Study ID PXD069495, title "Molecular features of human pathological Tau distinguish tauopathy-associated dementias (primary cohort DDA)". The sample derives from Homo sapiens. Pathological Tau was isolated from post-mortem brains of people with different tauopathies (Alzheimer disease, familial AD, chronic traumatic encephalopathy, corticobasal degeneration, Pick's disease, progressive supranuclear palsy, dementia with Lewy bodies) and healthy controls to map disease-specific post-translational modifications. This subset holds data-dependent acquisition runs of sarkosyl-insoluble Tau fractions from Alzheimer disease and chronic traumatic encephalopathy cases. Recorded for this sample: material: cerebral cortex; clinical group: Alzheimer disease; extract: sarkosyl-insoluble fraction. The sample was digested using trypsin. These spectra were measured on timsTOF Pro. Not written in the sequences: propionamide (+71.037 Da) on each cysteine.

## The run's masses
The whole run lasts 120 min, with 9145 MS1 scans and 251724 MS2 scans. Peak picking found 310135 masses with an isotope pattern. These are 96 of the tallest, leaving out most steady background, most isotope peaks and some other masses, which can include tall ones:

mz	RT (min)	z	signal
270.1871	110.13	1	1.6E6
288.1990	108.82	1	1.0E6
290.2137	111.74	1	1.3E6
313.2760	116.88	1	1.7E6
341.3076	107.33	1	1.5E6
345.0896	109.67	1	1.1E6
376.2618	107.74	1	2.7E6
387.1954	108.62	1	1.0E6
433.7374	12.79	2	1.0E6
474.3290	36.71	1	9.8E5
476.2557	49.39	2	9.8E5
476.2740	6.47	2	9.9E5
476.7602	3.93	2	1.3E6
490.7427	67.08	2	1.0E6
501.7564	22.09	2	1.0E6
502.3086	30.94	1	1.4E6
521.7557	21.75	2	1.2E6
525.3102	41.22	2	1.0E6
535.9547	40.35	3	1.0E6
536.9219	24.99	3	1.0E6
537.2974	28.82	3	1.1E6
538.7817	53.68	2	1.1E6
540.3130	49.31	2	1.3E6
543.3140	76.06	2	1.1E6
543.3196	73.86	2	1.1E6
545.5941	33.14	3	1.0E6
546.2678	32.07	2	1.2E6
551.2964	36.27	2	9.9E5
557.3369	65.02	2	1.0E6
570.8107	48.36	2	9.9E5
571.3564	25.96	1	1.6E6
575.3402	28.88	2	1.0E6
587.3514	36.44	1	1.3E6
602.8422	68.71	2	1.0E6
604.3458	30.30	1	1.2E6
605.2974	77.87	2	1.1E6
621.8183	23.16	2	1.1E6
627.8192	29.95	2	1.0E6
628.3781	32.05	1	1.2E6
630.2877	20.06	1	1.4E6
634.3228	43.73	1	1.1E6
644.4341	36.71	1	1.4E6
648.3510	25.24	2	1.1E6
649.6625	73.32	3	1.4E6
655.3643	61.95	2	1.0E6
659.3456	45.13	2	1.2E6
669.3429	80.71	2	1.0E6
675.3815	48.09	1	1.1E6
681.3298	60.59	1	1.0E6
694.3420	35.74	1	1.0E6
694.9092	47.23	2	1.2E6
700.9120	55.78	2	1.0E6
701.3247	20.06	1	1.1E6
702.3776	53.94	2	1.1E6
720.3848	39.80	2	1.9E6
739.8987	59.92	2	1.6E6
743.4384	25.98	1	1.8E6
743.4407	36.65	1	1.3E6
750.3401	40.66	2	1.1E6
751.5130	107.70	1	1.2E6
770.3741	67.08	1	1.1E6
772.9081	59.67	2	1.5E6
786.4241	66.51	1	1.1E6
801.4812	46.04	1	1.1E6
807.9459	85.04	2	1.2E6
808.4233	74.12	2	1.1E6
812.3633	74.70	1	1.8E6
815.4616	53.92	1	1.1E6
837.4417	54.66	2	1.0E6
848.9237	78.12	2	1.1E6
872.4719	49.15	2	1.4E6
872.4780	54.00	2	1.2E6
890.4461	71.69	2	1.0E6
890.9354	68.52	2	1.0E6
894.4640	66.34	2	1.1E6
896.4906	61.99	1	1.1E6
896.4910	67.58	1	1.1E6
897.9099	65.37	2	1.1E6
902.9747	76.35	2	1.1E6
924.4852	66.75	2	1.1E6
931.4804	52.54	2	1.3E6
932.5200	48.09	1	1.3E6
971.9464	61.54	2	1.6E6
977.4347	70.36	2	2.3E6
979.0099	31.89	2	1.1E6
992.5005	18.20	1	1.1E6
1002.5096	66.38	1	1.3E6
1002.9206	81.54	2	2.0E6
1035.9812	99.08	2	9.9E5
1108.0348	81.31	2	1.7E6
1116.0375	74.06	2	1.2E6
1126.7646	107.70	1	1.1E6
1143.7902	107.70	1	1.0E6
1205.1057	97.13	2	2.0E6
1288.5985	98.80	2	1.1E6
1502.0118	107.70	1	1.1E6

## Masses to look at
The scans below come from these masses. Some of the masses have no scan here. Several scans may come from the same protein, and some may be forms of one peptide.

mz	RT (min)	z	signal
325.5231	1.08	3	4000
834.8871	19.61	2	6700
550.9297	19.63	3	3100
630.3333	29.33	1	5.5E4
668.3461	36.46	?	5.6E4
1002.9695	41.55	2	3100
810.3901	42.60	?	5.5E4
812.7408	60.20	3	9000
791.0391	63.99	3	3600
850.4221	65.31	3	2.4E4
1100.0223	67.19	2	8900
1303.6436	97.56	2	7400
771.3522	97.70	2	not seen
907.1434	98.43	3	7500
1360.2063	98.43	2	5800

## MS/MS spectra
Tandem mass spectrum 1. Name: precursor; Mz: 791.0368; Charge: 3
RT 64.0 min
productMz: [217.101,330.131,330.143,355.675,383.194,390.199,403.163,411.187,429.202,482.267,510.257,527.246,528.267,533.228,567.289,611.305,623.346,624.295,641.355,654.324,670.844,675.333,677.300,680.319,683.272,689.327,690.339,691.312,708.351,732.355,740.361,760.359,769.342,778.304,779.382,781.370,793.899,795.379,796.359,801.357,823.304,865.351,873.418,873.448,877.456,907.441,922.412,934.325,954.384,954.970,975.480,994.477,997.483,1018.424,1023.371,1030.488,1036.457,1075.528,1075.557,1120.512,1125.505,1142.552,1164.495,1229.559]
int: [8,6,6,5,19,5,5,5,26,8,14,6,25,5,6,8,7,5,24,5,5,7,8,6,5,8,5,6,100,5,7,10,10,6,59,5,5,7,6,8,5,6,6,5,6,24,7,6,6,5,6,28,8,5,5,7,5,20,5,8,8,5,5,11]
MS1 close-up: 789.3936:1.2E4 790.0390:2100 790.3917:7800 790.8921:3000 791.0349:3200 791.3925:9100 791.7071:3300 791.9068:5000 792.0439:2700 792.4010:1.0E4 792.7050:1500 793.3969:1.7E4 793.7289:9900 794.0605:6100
What it could be:
  EAEVVLCGGTESMSQAPYCVR | secure
From: 3-ketoacyl-CoA thiolase, mitochondrial (ACAA2, P42765)
Peak labels:
* 330.131 = b3
* 390.199 = y6 2+
* 411.187 = b4-H2O
* 429.202 = b4
* 510.257 = b5-H2O
* 528.267 = b5
* 611.305 = y4
* 623.346 = b6-H2O
* 641.355 = b6
* 691.312 = y5-NH3
* 708.351 = y5
* 779.382 = y6
* 907.441 = y7
* 922.412 = y16 2+
* 994.477 = y8
* 1030.488 = b10
* 1125.505 = y9

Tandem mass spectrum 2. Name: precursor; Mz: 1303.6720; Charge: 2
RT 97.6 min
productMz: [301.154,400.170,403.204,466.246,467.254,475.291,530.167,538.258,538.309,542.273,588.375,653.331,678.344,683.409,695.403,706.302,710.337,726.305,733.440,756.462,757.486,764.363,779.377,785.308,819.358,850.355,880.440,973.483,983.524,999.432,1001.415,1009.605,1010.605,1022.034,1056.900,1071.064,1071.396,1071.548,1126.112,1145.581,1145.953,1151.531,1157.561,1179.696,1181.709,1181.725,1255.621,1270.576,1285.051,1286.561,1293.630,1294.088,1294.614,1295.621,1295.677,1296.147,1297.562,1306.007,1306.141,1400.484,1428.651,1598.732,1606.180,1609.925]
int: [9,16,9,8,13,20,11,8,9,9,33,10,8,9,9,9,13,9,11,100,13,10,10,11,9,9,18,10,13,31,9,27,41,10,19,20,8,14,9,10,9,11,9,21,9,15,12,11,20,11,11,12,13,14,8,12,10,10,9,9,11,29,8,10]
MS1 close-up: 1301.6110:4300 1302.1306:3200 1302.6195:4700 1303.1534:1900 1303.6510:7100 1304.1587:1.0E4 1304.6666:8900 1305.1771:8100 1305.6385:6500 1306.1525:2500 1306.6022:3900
What it could be:
  VGYFVSGCDPSIMGIGPVPAISGALK | probable
From: 3-ketoacyl-CoA thiolase, mitochondrial (ACAA2, P42765)
Peak labels:
* 475.291 = y5
* 588.375 = y6
* 653.331 = b6
* 710.337 = b7
* 756.462 = y8
* 999.432 = b9
* 1009.605 = y11
* 1179.696 = y13

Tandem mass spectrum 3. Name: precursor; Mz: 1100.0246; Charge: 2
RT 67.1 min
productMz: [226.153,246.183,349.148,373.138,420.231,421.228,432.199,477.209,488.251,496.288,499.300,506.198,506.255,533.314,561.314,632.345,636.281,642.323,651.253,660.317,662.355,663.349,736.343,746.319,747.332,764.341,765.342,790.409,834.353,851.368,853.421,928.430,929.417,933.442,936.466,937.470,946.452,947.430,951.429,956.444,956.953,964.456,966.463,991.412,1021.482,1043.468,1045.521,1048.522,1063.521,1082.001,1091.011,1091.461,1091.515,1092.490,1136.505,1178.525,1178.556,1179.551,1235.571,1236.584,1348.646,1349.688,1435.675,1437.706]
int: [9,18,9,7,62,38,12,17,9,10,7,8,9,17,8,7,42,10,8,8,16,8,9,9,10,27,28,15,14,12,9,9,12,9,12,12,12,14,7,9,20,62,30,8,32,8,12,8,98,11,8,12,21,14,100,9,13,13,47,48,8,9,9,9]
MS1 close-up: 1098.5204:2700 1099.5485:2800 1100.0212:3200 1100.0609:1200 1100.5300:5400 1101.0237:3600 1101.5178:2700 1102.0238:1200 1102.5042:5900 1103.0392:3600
What it could be:
  LCGSGFQSIVN[+0.9840]GCQEICVK | secure
From: 3-ketoacyl-CoA thiolase, mitochondrial (ACAA2, P42765)
Peak labels:
* 246.183 = y2
* 349.148 = GSGF internal
* 420.231 = y3
* 432.199 = b4
* 533.314 = y4
* 636.281 = b6
* 662.355 = y5
* 736.343 = a7
* 746.319 = b7-H2O
* 764.341 = b7
* 790.409 = y6
* 834.353 = b8-NH3
* 851.368 = b8
* 936.466 = a9
* 937.470 = a9 isotope
* 946.452 = b9-H2O
* 947.430 = b9-NH3
* 956.444 = y17 2+
* 964.456 = b9
* 1021.482 = y8
* 1043.468 = y18 2+
* 1045.521 = b10-H2O
* 1063.521 = b10
* 1091.011 = p-H2O 2+
* 1091.515 = p-NH3 2+
* 1136.505 = y9
* 1178.556 = b11
* 1179.551 = b11 isotope
* 1235.571 = b12
* 1236.584 = b12 isotope
* 1348.646 = y11
* 1435.675 = y12

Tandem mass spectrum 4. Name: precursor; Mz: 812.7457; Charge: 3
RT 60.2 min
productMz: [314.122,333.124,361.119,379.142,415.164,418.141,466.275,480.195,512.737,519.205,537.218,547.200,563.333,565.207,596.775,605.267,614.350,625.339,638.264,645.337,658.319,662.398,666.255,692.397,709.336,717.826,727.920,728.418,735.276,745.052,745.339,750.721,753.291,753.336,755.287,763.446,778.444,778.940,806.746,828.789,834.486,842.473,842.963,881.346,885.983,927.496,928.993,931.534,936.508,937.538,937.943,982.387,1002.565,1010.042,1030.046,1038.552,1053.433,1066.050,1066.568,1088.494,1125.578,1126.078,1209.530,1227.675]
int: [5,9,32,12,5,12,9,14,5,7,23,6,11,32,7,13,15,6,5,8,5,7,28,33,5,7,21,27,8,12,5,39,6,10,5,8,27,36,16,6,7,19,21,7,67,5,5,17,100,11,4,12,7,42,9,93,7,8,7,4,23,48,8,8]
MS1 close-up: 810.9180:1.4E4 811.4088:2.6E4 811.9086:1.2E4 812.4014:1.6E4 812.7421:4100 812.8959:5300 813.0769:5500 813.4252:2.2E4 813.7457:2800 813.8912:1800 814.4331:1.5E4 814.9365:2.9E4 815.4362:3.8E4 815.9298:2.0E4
What it could be:
  GECGFTSQTARPQAPATVGLAFR | secure
From: Elongin-B (ELOB, Q15370)
Peak labels:
* 333.124 = a3
* 361.119 = b3
* 379.142 = CGF internal
* 418.141 = b4
* 466.275 = y9 2+
* 547.200 = b5-H2O
* 563.333 = y5
* 565.207 = b5
* 605.267 = b11 2+
* 614.350 = y12 2+
* 638.264 = a6
* 662.398 = y6
* 666.255 = b6
* 692.397 = y13 2+
* 717.826 = b13 2+
* 727.920 = y14 2+
* 728.418 = y14 2+ isotope
* 735.276 = b7-H2O
* 750.721 = y21 3+
* 753.291 = b7
* 753.336 = b14 2+
* 763.446 = y7
* 778.444 = y15 2+
* 778.940 = y15 2+ isotope
* 806.746 = p-H2O 3+
* 834.486 = y8
* 842.473 = y16 2+
* 881.346 = b8
* 885.983 = y17 2+
* 927.496 = y18-H2O 2+
* 931.534 = y9
* 936.508 = y18 2+
* 982.387 = b9
* 1002.565 = y10
* 1010.042 = y19 2+
* 1030.046 = y20-NH3 2+
* 1038.552 = y20 2+
* 1053.433 = b10
* 1125.578 = y21 2+
* 1126.078 = y21 2+ isotope
* 1209.530 = b11
* 1227.675 = y12

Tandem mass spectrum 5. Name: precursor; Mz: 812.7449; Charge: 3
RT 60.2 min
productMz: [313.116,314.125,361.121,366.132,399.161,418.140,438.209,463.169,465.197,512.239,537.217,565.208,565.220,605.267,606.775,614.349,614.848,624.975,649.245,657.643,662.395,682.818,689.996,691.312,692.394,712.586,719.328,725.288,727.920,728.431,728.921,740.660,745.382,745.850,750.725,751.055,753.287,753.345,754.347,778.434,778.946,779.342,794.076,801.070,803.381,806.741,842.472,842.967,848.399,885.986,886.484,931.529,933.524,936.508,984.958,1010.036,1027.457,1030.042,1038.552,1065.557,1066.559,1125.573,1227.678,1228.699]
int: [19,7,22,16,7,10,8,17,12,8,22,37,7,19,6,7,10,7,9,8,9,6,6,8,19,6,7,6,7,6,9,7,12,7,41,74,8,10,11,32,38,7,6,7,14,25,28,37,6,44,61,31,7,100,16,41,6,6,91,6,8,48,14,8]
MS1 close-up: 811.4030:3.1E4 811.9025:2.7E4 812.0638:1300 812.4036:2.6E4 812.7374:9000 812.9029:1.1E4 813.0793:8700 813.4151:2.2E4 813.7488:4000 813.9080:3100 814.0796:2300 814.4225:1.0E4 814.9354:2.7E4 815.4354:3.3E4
The same precursor as scan 4 and at about the same time. Recurring here: scan 4's y14 2+, y15 2+, y16 2+, y17 2+, y18 2+, y19 2+, y20 2+ and y21 2+.
What it could be:
  GECGFTSQTARPQAPATVGLAFR | secure
From: Elongin-B (ELOB, Q15370)
Peak labels:
* 361.121 = b3
* 418.140 = b4
* 565.208 = b5
* 605.267 = b11 2+
* 614.349 = y12 2+
* 614.848 = y12 2+ isotope
* 662.395 = y6
* 692.394 = y13 2+
* 725.288 = a7
* 727.920 = y14 2+
* 753.287 = b7
* 753.345 = b14 2+
* 778.434 = y15 2+
* 806.741 = p-H2O 3+
* 842.472 = y16 2+
* 842.967 = y16 2+ isotope
* 885.986 = y17 2+
* 886.484 = y17 2+ isotope
* 931.529 = y9
* 936.508 = y18 2+
* 1010.036 = y19 2+
* 1030.042 = y20-NH3 2+
* 1038.552 = y20 2+
* 1125.573 = y21 2+
* 1227.678 = y12

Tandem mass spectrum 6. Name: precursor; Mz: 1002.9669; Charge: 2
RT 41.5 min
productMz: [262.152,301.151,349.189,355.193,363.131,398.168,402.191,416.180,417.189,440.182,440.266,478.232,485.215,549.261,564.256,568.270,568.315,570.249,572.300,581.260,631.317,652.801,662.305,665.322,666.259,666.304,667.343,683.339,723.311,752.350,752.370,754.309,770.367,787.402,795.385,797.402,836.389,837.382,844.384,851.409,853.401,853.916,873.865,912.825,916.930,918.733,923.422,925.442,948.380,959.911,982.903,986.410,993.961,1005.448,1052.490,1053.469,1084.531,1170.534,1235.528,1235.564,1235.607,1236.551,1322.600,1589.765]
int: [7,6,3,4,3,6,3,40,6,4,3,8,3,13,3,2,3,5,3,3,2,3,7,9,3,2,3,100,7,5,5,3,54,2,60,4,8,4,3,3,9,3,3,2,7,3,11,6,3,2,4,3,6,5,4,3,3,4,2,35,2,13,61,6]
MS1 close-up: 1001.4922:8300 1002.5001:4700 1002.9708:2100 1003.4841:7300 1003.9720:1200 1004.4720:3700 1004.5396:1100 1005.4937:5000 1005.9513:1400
What it could be:
  TAQDPGISPSQSLCAESSR | secure
From: Cerebral cavernous malformations 2 protein (CCM2, Q9BSQ5)
Peak labels:
* 262.152 = y2
* 301.151 = b3
* 349.189 = y3
* 398.168 = b4-H2O
* 416.180 = b4
* 478.232 = y4
* 549.261 = y5
* 570.249 = b6
* 652.801 = y12-H2O 2+
* 665.322 = b7-H2O
* 666.304 = b7-NH3
* 683.339 = b7
* 723.311 = y6
* 752.350 = b8-H2O
* 770.367 = b8
* 795.385 = y15 2+
* 836.389 = y7
* 844.384 = y16-NH3 2+
* 916.930 = y17 2+
* 923.422 = y8
* 993.961 = p-H2O 2+
* 1235.564 = y11
* 1322.600 = y12
* 1589.765 = y15

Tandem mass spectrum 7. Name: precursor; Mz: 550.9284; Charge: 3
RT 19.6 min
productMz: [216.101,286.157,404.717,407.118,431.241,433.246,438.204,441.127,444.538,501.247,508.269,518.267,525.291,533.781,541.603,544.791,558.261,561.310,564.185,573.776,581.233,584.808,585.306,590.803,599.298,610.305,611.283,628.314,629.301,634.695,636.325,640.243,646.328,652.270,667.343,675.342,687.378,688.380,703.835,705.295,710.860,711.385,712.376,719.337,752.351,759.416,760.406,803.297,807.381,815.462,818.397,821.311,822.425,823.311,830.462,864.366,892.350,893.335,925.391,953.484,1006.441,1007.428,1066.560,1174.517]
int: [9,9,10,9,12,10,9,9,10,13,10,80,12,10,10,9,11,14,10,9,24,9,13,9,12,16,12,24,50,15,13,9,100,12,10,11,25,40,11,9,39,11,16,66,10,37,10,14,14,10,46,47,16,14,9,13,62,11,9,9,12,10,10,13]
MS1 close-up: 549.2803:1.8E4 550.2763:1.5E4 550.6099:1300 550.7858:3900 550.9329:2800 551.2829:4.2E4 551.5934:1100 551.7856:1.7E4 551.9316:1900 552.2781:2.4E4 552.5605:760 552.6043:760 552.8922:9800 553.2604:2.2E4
What it could be:
  [-18.0106]-EECDKYALQSQQR | favoured
From: 3-ketoacyl-CoA thiolase, mitochondrial (ACAA2, P42765), if the peptide is right
Peak labels:
* 216.101 = QS internal
* 431.241 = y3
* 501.247 = y4-NH3
* 518.267 = y4
* 561.310 = y9 2+
* 610.305 = y10-NH3 2+
* 628.314 = y5-H2O
* 629.301 = y5-NH3
* 640.243 = b5-H2O
* 646.328 = y5
* 759.416 = y6
* 803.297 = b6-H2O
* 821.311 = b6
* 830.462 = y7
* 892.350 = b7

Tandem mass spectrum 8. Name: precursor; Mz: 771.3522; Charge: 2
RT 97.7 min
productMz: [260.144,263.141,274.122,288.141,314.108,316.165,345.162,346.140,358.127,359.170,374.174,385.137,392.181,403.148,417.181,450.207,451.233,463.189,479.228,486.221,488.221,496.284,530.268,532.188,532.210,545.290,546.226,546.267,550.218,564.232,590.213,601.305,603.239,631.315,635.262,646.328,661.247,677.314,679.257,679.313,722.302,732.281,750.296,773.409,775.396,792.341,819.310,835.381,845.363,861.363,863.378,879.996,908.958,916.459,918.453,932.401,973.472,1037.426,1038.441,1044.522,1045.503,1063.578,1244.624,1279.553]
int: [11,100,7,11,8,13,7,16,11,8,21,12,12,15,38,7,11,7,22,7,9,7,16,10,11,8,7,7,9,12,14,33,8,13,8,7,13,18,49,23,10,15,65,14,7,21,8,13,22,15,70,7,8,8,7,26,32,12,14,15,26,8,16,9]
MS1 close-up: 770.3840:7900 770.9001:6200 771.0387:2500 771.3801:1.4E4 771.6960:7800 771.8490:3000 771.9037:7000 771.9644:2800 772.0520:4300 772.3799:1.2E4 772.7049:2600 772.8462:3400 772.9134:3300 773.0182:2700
What it could be:
  ADDTFEALCIEPF | secure
From: Elongin-B (ELOB, Q15370)
Peak labels:
* 263.141 = y2
* 374.174 = y3-H2O
* 385.137 = b4-H2O
* 392.181 = y3
* 403.148 = b4
* 417.181 = CIE internal
* 488.221 = EALC internal
* 530.268 = LCIE internal
* 532.210 = b5-H2O
* 550.218 = b5
* 661.247 = b6-H2O
* 679.257 = b6
* 679.313 = y5
* 722.302 = a7
* 732.281 = b7-H2O
* 750.296 = b7
* 835.381 = a8
* 845.363 = b8-H2O
* 863.378 = b8
* 1037.426 = b9
* 1279.553 = b11

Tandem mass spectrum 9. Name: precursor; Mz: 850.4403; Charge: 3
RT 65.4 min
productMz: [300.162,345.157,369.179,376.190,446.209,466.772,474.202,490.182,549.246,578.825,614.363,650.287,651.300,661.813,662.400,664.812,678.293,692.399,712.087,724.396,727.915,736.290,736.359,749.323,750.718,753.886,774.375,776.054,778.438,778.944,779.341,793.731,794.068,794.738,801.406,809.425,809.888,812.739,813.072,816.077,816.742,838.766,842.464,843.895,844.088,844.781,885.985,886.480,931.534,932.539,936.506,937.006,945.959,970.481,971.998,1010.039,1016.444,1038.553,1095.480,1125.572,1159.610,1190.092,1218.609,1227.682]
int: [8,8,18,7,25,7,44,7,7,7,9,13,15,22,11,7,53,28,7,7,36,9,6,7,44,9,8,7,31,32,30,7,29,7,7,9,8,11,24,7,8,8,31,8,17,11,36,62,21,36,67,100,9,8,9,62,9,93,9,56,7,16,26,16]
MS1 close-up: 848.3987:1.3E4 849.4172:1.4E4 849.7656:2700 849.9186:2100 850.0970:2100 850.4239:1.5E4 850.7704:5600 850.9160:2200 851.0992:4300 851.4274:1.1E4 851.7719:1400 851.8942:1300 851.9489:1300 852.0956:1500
Against scan 4, this peptide measures about 113.08 Da heavier. The peaks in common include that scan's y15 2+, y16 2+, y17 2+, y18 2+, y19 2+, y20 2+, y21 2+ and y21 3+. Moved by the same mass, divided by the ion's charge: scan 4's b3 to 474.202 (b4 here), b5 to 678.293 (b6 here), b6 to 779.341 (b7 here), b9 to 1095.480 (b10 here), b11 2+ to 661.813 (b12 2+ here).
What it could be:
  LGECGFTSQTARPQAPATVGLAFR | secure
From: Elongin-B (ELOB, Q15370)
Peak labels:
* 446.209 = a4
* 474.202 = b4
* 661.813 = b12 2+
* 662.400 = y6
* 678.293 = b6
* 692.399 = y13 2+
* 727.915 = y14 2+
* 750.718 = y21 3+
* 774.375 = b14 2+
* 778.438 = y15 2+
* 778.944 = y15 2+ isotope
* 779.341 = b7
* 793.731 = y22 3+
* 809.888 = b15 2+
* 812.739 = y23 3+
* 813.072 = y23 3+ isotope
* 842.464 = y16 2+
* 885.985 = y17 2+
* 886.480 = y17 2+ isotope
* 931.534 = y9
* 936.506 = y18 2+
* 937.006 = y18 2+ isotope
* 1010.039 = y19 2+
* 1038.553 = y20 2+
* 1095.480 = b10
* 1125.572 = y21 2+
* 1190.092 = y22 2+
* 1218.609 = y23 2+
* 1227.682 = y12

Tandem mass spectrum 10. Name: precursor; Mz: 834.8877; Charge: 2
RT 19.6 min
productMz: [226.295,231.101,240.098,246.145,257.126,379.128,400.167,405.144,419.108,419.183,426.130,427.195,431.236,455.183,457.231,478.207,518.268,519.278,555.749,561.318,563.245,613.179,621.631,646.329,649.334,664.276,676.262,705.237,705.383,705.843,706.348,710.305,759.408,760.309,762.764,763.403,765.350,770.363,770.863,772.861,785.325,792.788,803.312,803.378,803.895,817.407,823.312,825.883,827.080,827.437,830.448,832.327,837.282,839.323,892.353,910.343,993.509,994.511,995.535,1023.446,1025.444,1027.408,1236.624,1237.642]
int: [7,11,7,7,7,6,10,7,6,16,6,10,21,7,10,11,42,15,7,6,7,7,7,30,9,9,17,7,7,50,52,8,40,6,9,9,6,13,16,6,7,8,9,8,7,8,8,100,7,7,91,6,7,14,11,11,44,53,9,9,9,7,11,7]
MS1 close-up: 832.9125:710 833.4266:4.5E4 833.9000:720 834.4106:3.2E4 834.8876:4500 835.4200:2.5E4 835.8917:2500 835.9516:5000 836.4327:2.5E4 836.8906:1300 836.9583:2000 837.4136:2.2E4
What it could be:
  EECDKYALQSQQR | secure
From: 3-ketoacyl-CoA thiolase, mitochondrial (ACAA2, P42765)
Peak labels:
* 257.126 = QQ internal
* 405.144 = a3
* 431.236 = y3
* 518.268 = y4
* 646.329 = y5
* 676.262 = b5
* 705.843 = y11 2+
* 706.348 = y11 2+ isotope
* 759.408 = y6
* 770.363 = y12 2+
* 770.863 = y12 2+ isotope
* 825.883 = p-H2O 2+
* 830.448 = y7
* 839.323 = b6
* 892.353 = b7-H2O
* 993.509 = y8
* 994.511 = y8 isotope
* 1023.446 = b8
* 1236.624 = y10

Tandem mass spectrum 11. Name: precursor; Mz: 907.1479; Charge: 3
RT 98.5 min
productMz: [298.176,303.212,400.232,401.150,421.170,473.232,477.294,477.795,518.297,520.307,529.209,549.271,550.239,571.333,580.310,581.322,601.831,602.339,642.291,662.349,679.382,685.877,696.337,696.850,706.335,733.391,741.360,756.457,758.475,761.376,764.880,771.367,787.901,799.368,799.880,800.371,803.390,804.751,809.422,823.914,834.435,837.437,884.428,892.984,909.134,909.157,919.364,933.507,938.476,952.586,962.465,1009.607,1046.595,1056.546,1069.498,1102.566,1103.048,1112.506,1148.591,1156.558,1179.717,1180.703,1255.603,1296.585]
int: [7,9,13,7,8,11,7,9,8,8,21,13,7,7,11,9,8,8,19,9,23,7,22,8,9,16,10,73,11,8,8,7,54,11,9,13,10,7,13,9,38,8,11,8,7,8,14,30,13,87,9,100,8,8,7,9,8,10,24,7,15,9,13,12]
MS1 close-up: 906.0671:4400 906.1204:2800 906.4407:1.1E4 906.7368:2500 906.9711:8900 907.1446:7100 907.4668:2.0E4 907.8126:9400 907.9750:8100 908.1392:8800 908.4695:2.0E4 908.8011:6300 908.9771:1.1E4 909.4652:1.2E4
Compared with scan 2, this peptide measures about 113.09 Da heavier. Shared peaks include scan 2's y8, y11 and y13. Shifted by that mass: scan 2's b9 to 1112.506 (b10 here).
What it could be:
  IVGYFVSGCDPSIMGIGPVPAISGALK | probable
From: 3-ketoacyl-CoA thiolase, mitochondrial (ACAA2, P42765)
Peak labels:
* 298.176 = PSI internal
* 580.310 = b5
* 679.382 = b6
* 756.457 = y8
* 952.586 = y10
* 1009.607 = y11
* 1112.506 = b10
* 1179.717 = y13
* 1296.585 = b12
Probably co-isolated: YLLQYQEPIPCEQLVTALCDIK (3+, m/z 908.13): b4 518.297, y4 549.271, y5 662.349, y6 733.391, b6 809.422, y7 834.435, y8 933.507, y9 1046.595, b9 1148.591

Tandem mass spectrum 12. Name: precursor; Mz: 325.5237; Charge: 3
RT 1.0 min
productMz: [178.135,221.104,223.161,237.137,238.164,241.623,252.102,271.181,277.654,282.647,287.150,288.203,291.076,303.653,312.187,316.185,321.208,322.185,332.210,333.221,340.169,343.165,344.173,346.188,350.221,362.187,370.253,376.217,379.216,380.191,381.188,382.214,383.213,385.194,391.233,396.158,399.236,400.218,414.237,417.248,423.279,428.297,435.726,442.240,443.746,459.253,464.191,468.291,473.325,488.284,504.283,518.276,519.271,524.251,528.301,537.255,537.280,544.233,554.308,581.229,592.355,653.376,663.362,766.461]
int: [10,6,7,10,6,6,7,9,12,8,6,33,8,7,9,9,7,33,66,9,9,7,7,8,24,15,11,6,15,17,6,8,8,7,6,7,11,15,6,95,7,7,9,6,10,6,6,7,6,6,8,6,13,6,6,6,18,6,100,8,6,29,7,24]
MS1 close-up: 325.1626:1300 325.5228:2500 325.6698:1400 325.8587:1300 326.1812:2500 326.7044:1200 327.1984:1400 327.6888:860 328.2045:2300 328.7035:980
What it could be:
  AHLVHELR | secure
From: 3-ketoacyl-CoA thiolase, mitochondrial (ACAA2, P42765)
Peak labels:
* 237.137 = VH internal
* 271.181 = y2-NH3
* 277.654 = y4 2+
* 288.203 = y2
* 322.185 = b3
* 350.221 = HLV internal
* 399.236 = y3-H2O
* 400.218 = y3-NH3
* 417.248 = y3
* 443.746 = y7-NH3 2+
* 537.280 = y4-NH3
* 554.308 = y4
* 653.376 = y5
* 766.461 = y6

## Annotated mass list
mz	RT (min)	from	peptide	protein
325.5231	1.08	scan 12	AHLVHELR	ACAA2
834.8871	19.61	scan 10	EECDKYALQSQQR	ACAA2
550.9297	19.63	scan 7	[-18.0106]-EECDKYALQSQQR (uncertain)	ACAA2, if the peptide is right
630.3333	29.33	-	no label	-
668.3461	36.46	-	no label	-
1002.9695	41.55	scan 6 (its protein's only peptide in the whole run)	TAQDPGISPSQSLCAESSR	CCM2 (rests on one peptide)
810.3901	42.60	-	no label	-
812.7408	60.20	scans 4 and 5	GECGFTSQTARPQAPATVGLAFR	ELOB
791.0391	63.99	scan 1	EAEVVLCGGTESMSQAPYCVR	ACAA2
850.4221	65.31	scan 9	LGECGFTSQTARPQAPATVGLAFR	ELOB
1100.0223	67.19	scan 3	LCGSGFQSIVN[+0.9840]GCQEICVK	ACAA2
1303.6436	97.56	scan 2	VGYFVSGCDPSIMGIGPVPAISGALK	ACAA2
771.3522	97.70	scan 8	ADDTFEALCIEPF	ELOB
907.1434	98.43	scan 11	IVGYFVSGCDPSIMGIGPVPAISGALK	ACAA2
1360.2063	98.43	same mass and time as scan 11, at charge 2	IVGYFVSGCDPSIMGIGPVPAISGALK	ACAA2

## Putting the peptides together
- Scans 1, 2, 3, 10, 11 and 12: 6 peptides of 3-ketoacyl-CoA thiolase, mitochondrial (ACAA2, P42765). These scans cover residues 91-130, 177-189, 279-305 and 363-370 of its 397 residues. Scan 7 may belong here too.
- Scans 4, 5, 8 and 9: 3 peptides of Elongin-B (ELOB, Q15370). These scans cover residues 57-93 of its 118 residues.